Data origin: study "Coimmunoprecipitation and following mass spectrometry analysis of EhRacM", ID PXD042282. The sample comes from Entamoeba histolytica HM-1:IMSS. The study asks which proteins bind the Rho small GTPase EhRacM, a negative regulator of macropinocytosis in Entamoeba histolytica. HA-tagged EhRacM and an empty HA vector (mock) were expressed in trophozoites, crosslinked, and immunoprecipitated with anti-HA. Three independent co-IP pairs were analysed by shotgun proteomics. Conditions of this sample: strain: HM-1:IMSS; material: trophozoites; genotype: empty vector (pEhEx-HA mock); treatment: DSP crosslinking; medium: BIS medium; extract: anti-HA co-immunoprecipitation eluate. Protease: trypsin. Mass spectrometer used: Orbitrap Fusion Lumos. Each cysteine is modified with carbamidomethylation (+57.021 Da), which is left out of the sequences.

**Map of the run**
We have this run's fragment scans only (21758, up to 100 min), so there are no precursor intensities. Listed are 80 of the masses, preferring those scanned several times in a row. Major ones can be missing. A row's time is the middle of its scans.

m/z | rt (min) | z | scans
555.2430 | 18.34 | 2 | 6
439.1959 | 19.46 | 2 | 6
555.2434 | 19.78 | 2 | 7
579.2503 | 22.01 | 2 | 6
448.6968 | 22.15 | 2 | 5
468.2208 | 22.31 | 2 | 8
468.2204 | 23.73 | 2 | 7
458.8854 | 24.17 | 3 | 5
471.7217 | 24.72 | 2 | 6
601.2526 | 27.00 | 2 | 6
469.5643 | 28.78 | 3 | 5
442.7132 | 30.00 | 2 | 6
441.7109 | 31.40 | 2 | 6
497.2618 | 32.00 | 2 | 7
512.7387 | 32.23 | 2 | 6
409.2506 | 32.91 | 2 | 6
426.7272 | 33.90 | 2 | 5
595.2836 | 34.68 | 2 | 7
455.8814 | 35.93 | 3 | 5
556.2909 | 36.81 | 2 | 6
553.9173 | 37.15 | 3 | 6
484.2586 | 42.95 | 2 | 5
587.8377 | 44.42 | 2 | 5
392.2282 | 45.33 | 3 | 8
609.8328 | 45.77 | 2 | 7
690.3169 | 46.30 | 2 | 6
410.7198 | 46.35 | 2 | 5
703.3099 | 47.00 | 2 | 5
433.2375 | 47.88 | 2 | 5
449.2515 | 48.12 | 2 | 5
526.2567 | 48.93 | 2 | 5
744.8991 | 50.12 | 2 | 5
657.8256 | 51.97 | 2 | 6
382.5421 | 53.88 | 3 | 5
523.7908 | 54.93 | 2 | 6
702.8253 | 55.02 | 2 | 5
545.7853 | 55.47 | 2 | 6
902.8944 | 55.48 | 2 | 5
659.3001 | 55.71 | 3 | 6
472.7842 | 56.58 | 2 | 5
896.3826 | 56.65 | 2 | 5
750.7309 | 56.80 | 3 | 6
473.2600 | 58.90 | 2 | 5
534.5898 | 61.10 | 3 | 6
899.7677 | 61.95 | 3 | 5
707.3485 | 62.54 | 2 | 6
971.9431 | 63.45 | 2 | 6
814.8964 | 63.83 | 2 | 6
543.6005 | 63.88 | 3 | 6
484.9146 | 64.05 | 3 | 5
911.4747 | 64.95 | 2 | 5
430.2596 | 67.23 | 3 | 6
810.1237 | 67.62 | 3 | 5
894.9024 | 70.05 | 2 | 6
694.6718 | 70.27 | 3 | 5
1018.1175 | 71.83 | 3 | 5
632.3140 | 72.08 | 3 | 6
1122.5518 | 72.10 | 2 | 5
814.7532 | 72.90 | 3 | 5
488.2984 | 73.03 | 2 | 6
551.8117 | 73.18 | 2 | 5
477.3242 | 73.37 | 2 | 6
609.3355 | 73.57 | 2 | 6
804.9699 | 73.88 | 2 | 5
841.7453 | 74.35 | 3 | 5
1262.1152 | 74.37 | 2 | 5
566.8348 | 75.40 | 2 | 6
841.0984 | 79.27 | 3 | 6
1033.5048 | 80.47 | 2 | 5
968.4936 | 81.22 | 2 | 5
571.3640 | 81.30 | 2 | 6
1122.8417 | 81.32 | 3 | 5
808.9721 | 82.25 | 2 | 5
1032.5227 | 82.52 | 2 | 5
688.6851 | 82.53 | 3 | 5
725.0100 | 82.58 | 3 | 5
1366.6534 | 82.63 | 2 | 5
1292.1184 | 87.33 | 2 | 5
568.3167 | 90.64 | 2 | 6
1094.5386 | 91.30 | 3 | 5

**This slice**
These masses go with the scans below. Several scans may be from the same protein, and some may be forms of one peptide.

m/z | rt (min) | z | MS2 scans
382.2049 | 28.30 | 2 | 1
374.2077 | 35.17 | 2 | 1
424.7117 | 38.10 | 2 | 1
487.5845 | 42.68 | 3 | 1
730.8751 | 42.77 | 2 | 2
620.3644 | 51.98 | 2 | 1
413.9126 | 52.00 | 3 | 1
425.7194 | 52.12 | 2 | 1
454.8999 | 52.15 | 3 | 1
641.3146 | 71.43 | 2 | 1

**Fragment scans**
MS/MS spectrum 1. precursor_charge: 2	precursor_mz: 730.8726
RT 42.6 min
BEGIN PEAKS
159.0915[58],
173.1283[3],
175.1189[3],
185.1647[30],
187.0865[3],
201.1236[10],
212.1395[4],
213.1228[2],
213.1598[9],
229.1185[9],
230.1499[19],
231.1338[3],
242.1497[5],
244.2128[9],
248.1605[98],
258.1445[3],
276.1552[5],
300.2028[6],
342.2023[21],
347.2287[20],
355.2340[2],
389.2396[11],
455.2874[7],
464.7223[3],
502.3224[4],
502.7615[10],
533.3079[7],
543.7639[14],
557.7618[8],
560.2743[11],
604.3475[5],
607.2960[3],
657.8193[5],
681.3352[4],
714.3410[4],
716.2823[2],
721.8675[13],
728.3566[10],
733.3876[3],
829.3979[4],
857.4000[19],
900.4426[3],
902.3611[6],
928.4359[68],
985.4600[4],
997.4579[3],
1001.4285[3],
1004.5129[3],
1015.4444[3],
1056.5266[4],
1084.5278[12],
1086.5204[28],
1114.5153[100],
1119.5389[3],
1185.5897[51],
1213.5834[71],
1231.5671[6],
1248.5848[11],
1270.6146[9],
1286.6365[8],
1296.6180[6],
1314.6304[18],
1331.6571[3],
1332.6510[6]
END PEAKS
Putative IDs:
1) VIEDRDEAWVTK (99%)
Explained peaks: 248.1605 -> y2 +TK | 347.2287 -> y3 +V | 533.3079 -> y4 +W | 604.3475 -> y5 +A | 733.3876 -> y6 +E | 1004.5129 -> y8 +RD | 502.7615 -> y8 2+ | 1119.5389 -> y9 +D | 560.2743 -> y9 2+ | 1248.5848 -> y10 +E | 681.3352 -> y11 2+ +I | 213.1598 -> b2 +VI | 342.2023 -> b3 +E | 728.3566 -> b6 +DRD | 857.4000 -> b7 +E | 928.4359 -> b8 +A | 464.7223 -> b8 2+ | 1114.5153 -> b9 +W | 557.7618 -> b9 2+ | 1213.5834 -> b10 +V | 607.2960 -> b10 2+ | 1314.6304 -> b11 +T | 657.8193 -> b11 2+ | 230.1499 -> y2-H2O | 231.1338 -> y2-NH3 | 1231.5671 -> y10-NH3 | 1296.6180 -> b11-H2O | 185.1647 -> a2 | 900.4426 -> a8 | 1086.5204 -> a9 | 1185.5897 -> a10 | 1286.6365 -> a11 | 721.8675 -> p-H2O 2+ | 173.1283 -> VT-CO internal | 201.1236 -> VT internal | 159.0915 -> imm(W)

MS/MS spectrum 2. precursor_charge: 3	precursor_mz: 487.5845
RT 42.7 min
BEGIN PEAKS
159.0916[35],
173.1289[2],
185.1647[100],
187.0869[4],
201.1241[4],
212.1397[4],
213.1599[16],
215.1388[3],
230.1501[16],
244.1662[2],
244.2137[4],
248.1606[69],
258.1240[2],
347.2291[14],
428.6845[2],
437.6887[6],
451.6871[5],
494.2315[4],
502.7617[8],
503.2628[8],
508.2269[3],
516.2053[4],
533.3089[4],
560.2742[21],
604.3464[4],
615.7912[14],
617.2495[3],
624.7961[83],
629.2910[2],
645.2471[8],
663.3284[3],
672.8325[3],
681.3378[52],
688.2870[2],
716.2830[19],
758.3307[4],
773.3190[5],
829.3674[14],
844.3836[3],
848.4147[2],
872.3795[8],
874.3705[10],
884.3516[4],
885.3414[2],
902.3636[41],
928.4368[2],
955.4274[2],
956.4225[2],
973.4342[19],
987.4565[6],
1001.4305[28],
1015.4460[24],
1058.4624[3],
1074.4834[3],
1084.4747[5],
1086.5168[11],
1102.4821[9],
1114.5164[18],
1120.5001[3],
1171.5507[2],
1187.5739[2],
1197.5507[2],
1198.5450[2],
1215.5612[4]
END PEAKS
Same neutral mass as scan 1, at another charge and at about the same time. The peaks in common include that scan's b9, y2, y3, y4, y5, y8 2+, y9 2+ and y11 2+.
Putative IDs:
1) VIEDRDEAWVTK (99%)
Explained peaks: 248.1606 -> y2 +TK | 347.2291 -> y3 +V | 533.3089 -> y4 +W | 604.3464 -> y5 +A | 848.4147 -> y7 +DE | 502.7617 -> y8 2+ +R | 560.2742 -> y9 2+ +D | 624.7961 -> y10 2+ +E | 681.3378 -> y11 2+ +I | 213.1599 -> b2 +VI | 928.4368 -> b8 | 1114.5164 -> b9 +W | 230.1501 -> y2-H2O | 615.7912 -> y10-H2O 2+ | 185.1647 -> a2 | 1086.5168 -> a9 | 173.1289 -> VT-CO internal | 201.1241 -> VT internal | 258.1240 -> AW internal | 516.2053 -> EDRD internal | 159.0916 -> imm(W) | 503.2628 -> y8 2+ iso1

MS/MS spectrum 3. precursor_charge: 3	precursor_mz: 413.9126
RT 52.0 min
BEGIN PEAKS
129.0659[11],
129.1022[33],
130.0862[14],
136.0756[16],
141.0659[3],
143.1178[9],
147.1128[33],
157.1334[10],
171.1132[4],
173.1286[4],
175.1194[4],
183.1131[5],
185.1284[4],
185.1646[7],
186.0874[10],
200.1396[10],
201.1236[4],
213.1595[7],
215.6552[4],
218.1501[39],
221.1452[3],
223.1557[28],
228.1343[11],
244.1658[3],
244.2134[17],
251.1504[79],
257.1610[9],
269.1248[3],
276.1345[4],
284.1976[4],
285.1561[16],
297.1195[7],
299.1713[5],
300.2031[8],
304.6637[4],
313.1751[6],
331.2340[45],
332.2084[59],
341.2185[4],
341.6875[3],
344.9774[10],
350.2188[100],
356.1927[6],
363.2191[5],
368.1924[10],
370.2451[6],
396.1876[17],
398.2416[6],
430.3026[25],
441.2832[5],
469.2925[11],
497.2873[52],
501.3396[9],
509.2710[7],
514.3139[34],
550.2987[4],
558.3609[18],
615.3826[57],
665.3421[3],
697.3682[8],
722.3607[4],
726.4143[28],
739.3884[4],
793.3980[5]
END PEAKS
Putative IDs:
1) HLVFQGGAVLAK (99%)
Explained peaks: 147.1128 -> y1 +K | 218.1501 -> y2 +A | 331.2340 -> y3 +L | 430.3026 -> y4 +V | 215.6552 -> y4 2+ | 501.3396 -> y5 +A | 558.3609 -> y6 +G | 615.3826 -> y7 +G | 251.1504 -> b2 +HL | 350.2188 -> b3 +V | 497.2873 -> b4 +F | 313.1751 -> b5 2+ +Q | 341.6875 -> b6 2+ +G | 739.3884 -> b7 +G | 129.1022 -> y1-H2O | 130.0862 -> y1-NH3 | 200.1396 -> y2-H2O | 201.1236 -> y2-NH3 | 726.4143 -> y8-NH3 | 332.2084 -> b3-H2O | 304.6637 -> b5-NH3 2+ | 665.3421 -> b6-NH3 | 722.3607 -> b7-NH3 | 793.3980 -> b8-NH3 | 223.1557 -> a2 | 469.2925 -> a4 | 129.0659 -> GA internal | 143.1178 -> AV-CO internal | 157.1334 -> LA-CO internal | 171.1132 -> AV internal | 185.1284 -> LA internal | 185.1646 -> LV-CO internal | 186.0874 -> QG internal | 213.1595 -> LV internal | 228.1343 -> GAV internal | 276.1345 -> FQ internal | 284.1976 -> AVL internal | 285.1561 -> GGAV internal | 341.2185 -> GAVL internal

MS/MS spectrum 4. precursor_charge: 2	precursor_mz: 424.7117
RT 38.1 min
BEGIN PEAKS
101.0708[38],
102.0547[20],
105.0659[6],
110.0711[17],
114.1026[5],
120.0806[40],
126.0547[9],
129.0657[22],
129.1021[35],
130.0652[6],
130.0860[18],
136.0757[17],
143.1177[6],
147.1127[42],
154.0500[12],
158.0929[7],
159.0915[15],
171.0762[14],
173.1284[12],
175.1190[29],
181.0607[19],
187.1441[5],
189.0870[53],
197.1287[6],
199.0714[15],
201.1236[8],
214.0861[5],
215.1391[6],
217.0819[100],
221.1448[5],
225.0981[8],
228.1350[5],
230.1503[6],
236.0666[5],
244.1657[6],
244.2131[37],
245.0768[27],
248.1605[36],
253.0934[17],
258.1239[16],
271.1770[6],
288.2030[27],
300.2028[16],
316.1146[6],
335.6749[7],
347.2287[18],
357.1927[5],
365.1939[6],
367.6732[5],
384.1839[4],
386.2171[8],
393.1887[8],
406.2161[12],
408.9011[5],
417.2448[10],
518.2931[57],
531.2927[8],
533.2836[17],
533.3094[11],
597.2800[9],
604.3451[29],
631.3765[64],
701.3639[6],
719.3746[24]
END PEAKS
Relative to scan 1, this peptide measures about 612.32 Da lighter. Shared peaks include scan 1's y2, y3, y4 and y5. Moved by the same mass: scan 1's b7 to 245.0768 (b2 here), b8 to 316.1146 (b3 here).
Putative IDs:
1) DEAWVTK (85%)
2) something else (15%)
Explained peaks: 147.1127 -> y1 +K | 248.1605 -> y2 +T | 347.2287 -> y3 +V | 533.3094 -> y4 +W | 604.3451 -> y5 +A | 245.0768 -> b2 +DE | 316.1146 -> b3 +A | 129.1021 -> y1-H2O | 130.0860 -> y1-NH3 | 230.1503 -> y2-H2O | 217.0819 -> a2 | 357.1927 -> AWV internal | 102.0547 -> imm(E) | 159.0915 -> imm(W)

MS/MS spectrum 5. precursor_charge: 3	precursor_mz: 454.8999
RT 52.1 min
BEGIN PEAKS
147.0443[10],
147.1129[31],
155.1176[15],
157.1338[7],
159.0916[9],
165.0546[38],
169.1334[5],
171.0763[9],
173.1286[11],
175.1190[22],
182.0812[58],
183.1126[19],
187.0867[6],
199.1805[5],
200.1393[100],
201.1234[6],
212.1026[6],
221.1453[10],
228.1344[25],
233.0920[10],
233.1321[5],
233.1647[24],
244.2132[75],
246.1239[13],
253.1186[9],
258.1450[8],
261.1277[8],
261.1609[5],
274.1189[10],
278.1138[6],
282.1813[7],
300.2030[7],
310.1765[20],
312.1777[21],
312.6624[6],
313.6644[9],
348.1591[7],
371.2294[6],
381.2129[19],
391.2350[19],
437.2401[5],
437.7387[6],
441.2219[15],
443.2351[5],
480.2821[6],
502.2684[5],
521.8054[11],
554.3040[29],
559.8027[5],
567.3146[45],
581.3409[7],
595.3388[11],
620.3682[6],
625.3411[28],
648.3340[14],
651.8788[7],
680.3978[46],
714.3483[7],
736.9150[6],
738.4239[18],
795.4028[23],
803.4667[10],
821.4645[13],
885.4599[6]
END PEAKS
Putative IDs:
1) YNSLM[Oxidation]LAIEHR (90%)
Explained peaks: 175.1190 -> y1 +R | 312.1777 -> y2 +H | 441.2219 -> y3 +E | 554.3040 -> y4 +I | 625.3411 -> y5 +A | 738.4239 -> y6 +L | 885.4599 -> y7 +M[Oxidation] | 443.2351 -> y7 2+ | 278.1138 -> b2 +YN | 821.4645 -> y7-CH4SO

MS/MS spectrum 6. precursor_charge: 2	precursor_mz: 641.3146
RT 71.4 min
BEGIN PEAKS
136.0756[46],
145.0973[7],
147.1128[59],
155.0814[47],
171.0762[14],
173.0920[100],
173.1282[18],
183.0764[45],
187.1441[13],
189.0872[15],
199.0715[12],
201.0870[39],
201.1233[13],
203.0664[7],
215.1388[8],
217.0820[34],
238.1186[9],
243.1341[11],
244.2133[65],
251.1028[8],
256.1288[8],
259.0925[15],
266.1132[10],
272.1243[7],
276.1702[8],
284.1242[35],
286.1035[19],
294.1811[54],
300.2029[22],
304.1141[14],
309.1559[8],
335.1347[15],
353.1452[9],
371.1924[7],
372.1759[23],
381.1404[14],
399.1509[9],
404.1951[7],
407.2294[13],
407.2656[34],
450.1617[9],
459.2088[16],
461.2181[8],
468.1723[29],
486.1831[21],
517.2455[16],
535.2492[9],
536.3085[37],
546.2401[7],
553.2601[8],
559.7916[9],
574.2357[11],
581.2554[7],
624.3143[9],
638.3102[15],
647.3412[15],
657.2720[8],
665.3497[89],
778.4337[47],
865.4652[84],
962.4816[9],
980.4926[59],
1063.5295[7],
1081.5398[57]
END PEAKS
Putative IDs:
1) EATDSIEELFK (99%)
Explained peaks: 147.1128 -> y1 +K | 294.1811 -> y2 +F | 407.2656 -> y3 +L | 536.3085 -> y4 +E | 665.3497 -> y5 +E | 778.4337 -> y6 +I | 865.4652 -> y7 +S | 980.4926 -> y8 +D | 1081.5398 -> y9 +T | 201.0870 -> b2 +EA | 276.1702 -> y2-H2O | 647.3412 -> y5-H2O | 962.4816 -> y8-H2O | 1063.5295 -> y9-H2O | 183.0764 -> b2-H2O | 284.1242 -> b3-H2O | 399.1509 -> b4-H2O | 486.1831 -> b5-H2O | 173.0920 -> a2 | 173.1282 -> SI-CO internal | 189.0872 -> TD-CO internal | 199.0715 -> TD-H2O internal | 201.1233 -> SI internal | 203.0664 -> DS internal | 215.1388 -> IE-CO internal | 217.0820 -> TD internal | 243.1341 -> IE internal | 259.0925 -> EE internal | 286.1035 -> TDS-H2O internal | 304.1141 -> TDS internal | 372.1759 -> IEE internal | 459.2088 -> SIEE internal

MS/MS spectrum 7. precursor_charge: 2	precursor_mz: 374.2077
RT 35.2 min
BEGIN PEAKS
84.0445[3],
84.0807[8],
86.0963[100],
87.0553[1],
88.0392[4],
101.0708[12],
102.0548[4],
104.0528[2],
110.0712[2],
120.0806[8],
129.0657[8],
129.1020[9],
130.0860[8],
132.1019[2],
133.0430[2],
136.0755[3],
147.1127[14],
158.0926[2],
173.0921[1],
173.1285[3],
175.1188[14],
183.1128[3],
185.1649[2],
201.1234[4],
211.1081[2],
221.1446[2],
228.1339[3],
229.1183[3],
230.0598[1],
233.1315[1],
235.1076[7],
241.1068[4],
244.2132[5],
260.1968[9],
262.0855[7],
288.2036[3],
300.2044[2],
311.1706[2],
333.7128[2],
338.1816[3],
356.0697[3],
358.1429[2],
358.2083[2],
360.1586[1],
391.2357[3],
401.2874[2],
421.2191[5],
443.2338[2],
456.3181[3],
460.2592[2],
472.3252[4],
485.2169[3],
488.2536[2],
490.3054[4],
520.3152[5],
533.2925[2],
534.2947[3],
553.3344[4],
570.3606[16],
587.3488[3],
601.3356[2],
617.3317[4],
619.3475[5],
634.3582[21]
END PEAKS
Putative IDs:
1) GAEVMLK (99%)
Explained peaks: 147.1127 -> y1 +K | 260.1968 -> y2 +L | 391.2357 -> y3 +M | 490.3054 -> y4 +V | 619.3475 -> y5 +E | 129.0657 -> b2 +GA | 129.1020 -> y1-H2O | 130.0860 -> y1-NH3 | 601.3356 -> y5-H2O | 101.0708 -> a2 | 201.1234 -> EV-CO internal | 211.1081 -> EV-H2O internal | 229.1183 -> EV internal | 360.1586 -> EVM internal | 84.0445 -> imm(E-H2O) | 84.0807 -> imm(K-NH3) | 86.0963 -> imm(L/I) | 102.0548 -> imm(E) | 104.0528 -> imm(M)

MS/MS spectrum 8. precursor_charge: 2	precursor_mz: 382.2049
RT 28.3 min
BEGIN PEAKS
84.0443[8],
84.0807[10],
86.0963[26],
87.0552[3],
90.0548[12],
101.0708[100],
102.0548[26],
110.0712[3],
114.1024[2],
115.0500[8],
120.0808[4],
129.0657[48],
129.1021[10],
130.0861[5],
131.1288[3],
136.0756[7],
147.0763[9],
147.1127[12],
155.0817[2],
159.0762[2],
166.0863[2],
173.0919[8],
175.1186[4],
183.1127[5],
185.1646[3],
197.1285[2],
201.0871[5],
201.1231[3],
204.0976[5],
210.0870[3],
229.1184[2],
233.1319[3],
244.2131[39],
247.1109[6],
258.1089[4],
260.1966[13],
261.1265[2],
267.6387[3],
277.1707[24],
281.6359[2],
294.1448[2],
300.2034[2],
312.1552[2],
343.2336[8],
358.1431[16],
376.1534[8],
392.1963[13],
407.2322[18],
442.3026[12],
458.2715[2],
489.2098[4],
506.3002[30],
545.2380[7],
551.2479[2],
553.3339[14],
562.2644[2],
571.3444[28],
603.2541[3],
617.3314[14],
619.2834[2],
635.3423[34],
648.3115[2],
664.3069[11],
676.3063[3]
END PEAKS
Compared with scan 7, the neutral mass is about 15.99 Da heavier. Recurring here: scan 7's b2, y1 and y2. Shifted by that mass: scan 7's y3 to 407.2322, y4 to 506.3002, y5 to 635.3423.
Putative IDs:
1) GAEVM[Oxidation]LK (99%)
Explained peaks: 147.1127 -> y1 +K | 260.1966 -> y2 +L | 407.2322 -> y3 +M[Oxidation] | 506.3002 -> y4 +V | 635.3423 -> y5 +E | 129.0657 -> b2 +GA | 258.1089 -> b3 +E | 129.1021 -> y1-H2O | 130.0861 -> y1-NH3 | 343.2336 -> y3-CH4SO | 442.3026 -> y4-CH4SO | 571.3444 -> y5-CH4SO | 617.3314 -> y5-H2O | 101.0708 -> a2 | 173.0919 -> AE-CO internal | 201.0871 -> AE internal | 201.1231 -> EV-CO internal | 229.1184 -> EV internal | 233.1319 -> M[Oxidation]L-CO internal | 247.1109 -> VM[Oxidation] internal | 261.1265 -> M[Oxidation]L internal | 358.1431 -> EVM[Oxidation]-H2O internal | 376.1534 -> EVM[Oxidation] internal | 84.0443 -> imm(E-H2O) | 84.0807 -> imm(K-NH3) | 86.0963 -> imm(L/I) | 102.0548 -> imm(E)

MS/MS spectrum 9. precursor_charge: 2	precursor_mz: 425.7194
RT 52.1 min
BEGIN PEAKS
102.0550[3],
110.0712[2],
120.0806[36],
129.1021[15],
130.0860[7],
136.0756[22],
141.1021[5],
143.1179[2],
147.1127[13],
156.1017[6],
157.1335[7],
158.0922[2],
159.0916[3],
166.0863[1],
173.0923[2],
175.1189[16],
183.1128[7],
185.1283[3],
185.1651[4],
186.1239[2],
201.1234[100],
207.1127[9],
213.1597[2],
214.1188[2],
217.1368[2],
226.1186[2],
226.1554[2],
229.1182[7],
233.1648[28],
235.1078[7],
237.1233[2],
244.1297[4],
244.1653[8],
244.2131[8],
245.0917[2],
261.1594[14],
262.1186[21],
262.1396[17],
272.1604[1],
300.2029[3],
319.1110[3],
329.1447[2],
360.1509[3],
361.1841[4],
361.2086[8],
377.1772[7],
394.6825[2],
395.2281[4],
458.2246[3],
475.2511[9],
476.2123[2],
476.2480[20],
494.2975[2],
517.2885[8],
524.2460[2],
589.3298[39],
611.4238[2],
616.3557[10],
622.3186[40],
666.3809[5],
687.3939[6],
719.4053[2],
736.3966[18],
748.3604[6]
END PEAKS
Putative IDs:
1) DIFNVDK (90%)
Explained peaks: 147.1127 -> y1 +K | 262.1396 -> y2 +D | 361.2086 -> y3 +V | 475.2511 -> y4 +N | 622.3186 -> y5 +F | 229.1182 -> b2 +DI | 129.1021 -> y1-H2O | 130.0860 -> y1-NH3 | 244.1297 -> y2-H2O | 458.2246 -> y4-NH3 | 201.1234 -> a2 | 186.1239 -> NV-CO internal | 214.1188 -> NV internal | 233.1648 -> IF-CO internal | 261.1594 -> IF internal | 262.1186 -> FN internal | 329.1447 -> NVD internal | 361.1841 -> FNV internal | 476.2123 -> FNVD internal | 120.0806 -> imm(F)

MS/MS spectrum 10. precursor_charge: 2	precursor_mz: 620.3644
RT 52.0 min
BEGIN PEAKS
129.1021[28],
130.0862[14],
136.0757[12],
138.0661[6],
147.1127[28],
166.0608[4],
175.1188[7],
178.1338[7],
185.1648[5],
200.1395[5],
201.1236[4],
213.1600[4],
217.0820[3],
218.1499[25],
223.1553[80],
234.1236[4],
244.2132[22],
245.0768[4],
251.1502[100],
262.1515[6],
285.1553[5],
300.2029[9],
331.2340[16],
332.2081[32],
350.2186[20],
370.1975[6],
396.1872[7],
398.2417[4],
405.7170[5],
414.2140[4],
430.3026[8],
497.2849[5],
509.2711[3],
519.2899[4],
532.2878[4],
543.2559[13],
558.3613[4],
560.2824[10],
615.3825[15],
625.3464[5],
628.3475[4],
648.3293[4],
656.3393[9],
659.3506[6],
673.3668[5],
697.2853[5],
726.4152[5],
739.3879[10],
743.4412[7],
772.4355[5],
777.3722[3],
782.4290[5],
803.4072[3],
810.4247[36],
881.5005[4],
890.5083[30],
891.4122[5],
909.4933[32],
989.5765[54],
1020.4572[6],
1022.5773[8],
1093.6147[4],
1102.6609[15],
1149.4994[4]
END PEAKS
Same neutral mass as scan 3, in a different charge state and at about the same time. Shared peaks include scan 3's b4, b7, y1, y2, y3, y4, y6 and y7.
Putative IDs:
1) HLVFQGGAVLAK (99%)
Explained peaks: 147.1127 -> y1 +K | 218.1499 -> y2 +A | 331.2340 -> y3 +L | 430.3026 -> y4 +V | 558.3613 -> y6 +GA | 615.3825 -> y7 +G | 743.4412 -> y8 +Q | 890.5083 -> y9 +F | 989.5765 -> y10 +V | 1102.6609 -> y11 +L | 251.1502 -> b2 +HL | 350.2186 -> b3 +V | 497.2849 -> b4 +F | 625.3464 -> b5 +Q | 739.3879 -> b7 +GG | 370.1975 -> b7 2+ | 810.4247 -> b8 +A | 405.7170 -> b8 2+ | 909.4933 -> b9 +V | 1022.5773 -> b10 +L | 1093.6147 -> b11 +A | 129.1021 -> y1-H2O | 130.0862 -> y1-NH3 | 200.1395 -> y2-H2O | 201.1236 -> y2-NH3 | 726.4152 -> y8-NH3 | 332.2081 -> b3-H2O | 223.1553 -> a2 | 782.4290 -> a8 | 881.5005 -> a9 | 185.1648 -> LV-CO internal | 213.1600 -> LV internal | 285.1553 -> GGAV internal
Likely co-fragmented peptide: IHYEIFNTADEEENEEKESR/4 at m/z 621.28, with 175.1188 -> y1 | 262.1515 -> y2 | 414.2140 -> b3 | 519.2899 -> y4 | 543.2559 -> b4 | 648.3293 -> y5 | 656.3393 -> b5 | 777.3722 -> y6 | 803.4072 -> b6 | 891.4122 -> y7 | 1020.4572 -> y8 | 1149.4994 -> y9

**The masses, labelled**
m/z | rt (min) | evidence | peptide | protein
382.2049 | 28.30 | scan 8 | GAEVM[Oxidation]LK | Actin-related protein 2 (C4M5I6)
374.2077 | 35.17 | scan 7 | GAEVMLK | Actin-related protein 2 (C4M5I6)
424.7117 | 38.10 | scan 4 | DEAWVTK | Actin-related protein 2 (C4M5I6)
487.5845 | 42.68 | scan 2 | VIEDRDEAWVTK | Actin-related protein 2 (C4M5I6)
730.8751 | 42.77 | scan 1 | VIEDRDEAWVTK | Actin-related protein 2 (C4M5I6)
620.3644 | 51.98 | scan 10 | HLVFQGGAVLAK | Actin-related protein 2 (C4M5I6)
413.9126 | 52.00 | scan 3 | HLVFQGGAVLAK | Actin-related protein 2 (C4M5I6)
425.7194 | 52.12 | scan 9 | DIFNVDK | Serine carboxypeptidase (S28) family protein (C4M2I4)
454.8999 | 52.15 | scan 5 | YNSLM[Oxidation]LAIEHR | Serine carboxypeptidase (S28) family protein (C4M2I4)
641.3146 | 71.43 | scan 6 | EATDSIEELFK | Serine carboxypeptidase (S28) family protein (C4M2I4)

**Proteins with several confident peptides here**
- Scans 1, 2, 3, 4, 7, 8 and 10: 4 peptides of Actin-related protein 2 (EHI_111050, C4M5I6). These scans cover residues 361-384 and 391-397 of its 401 residues.
- Scans 5, 6 and 9: 3 peptides of Serine carboxypeptidase (S28) family protein (EHI_054530, C4M2I4). These scans cover residues 94-104, 209-219 and 366-372 of its 466 residues.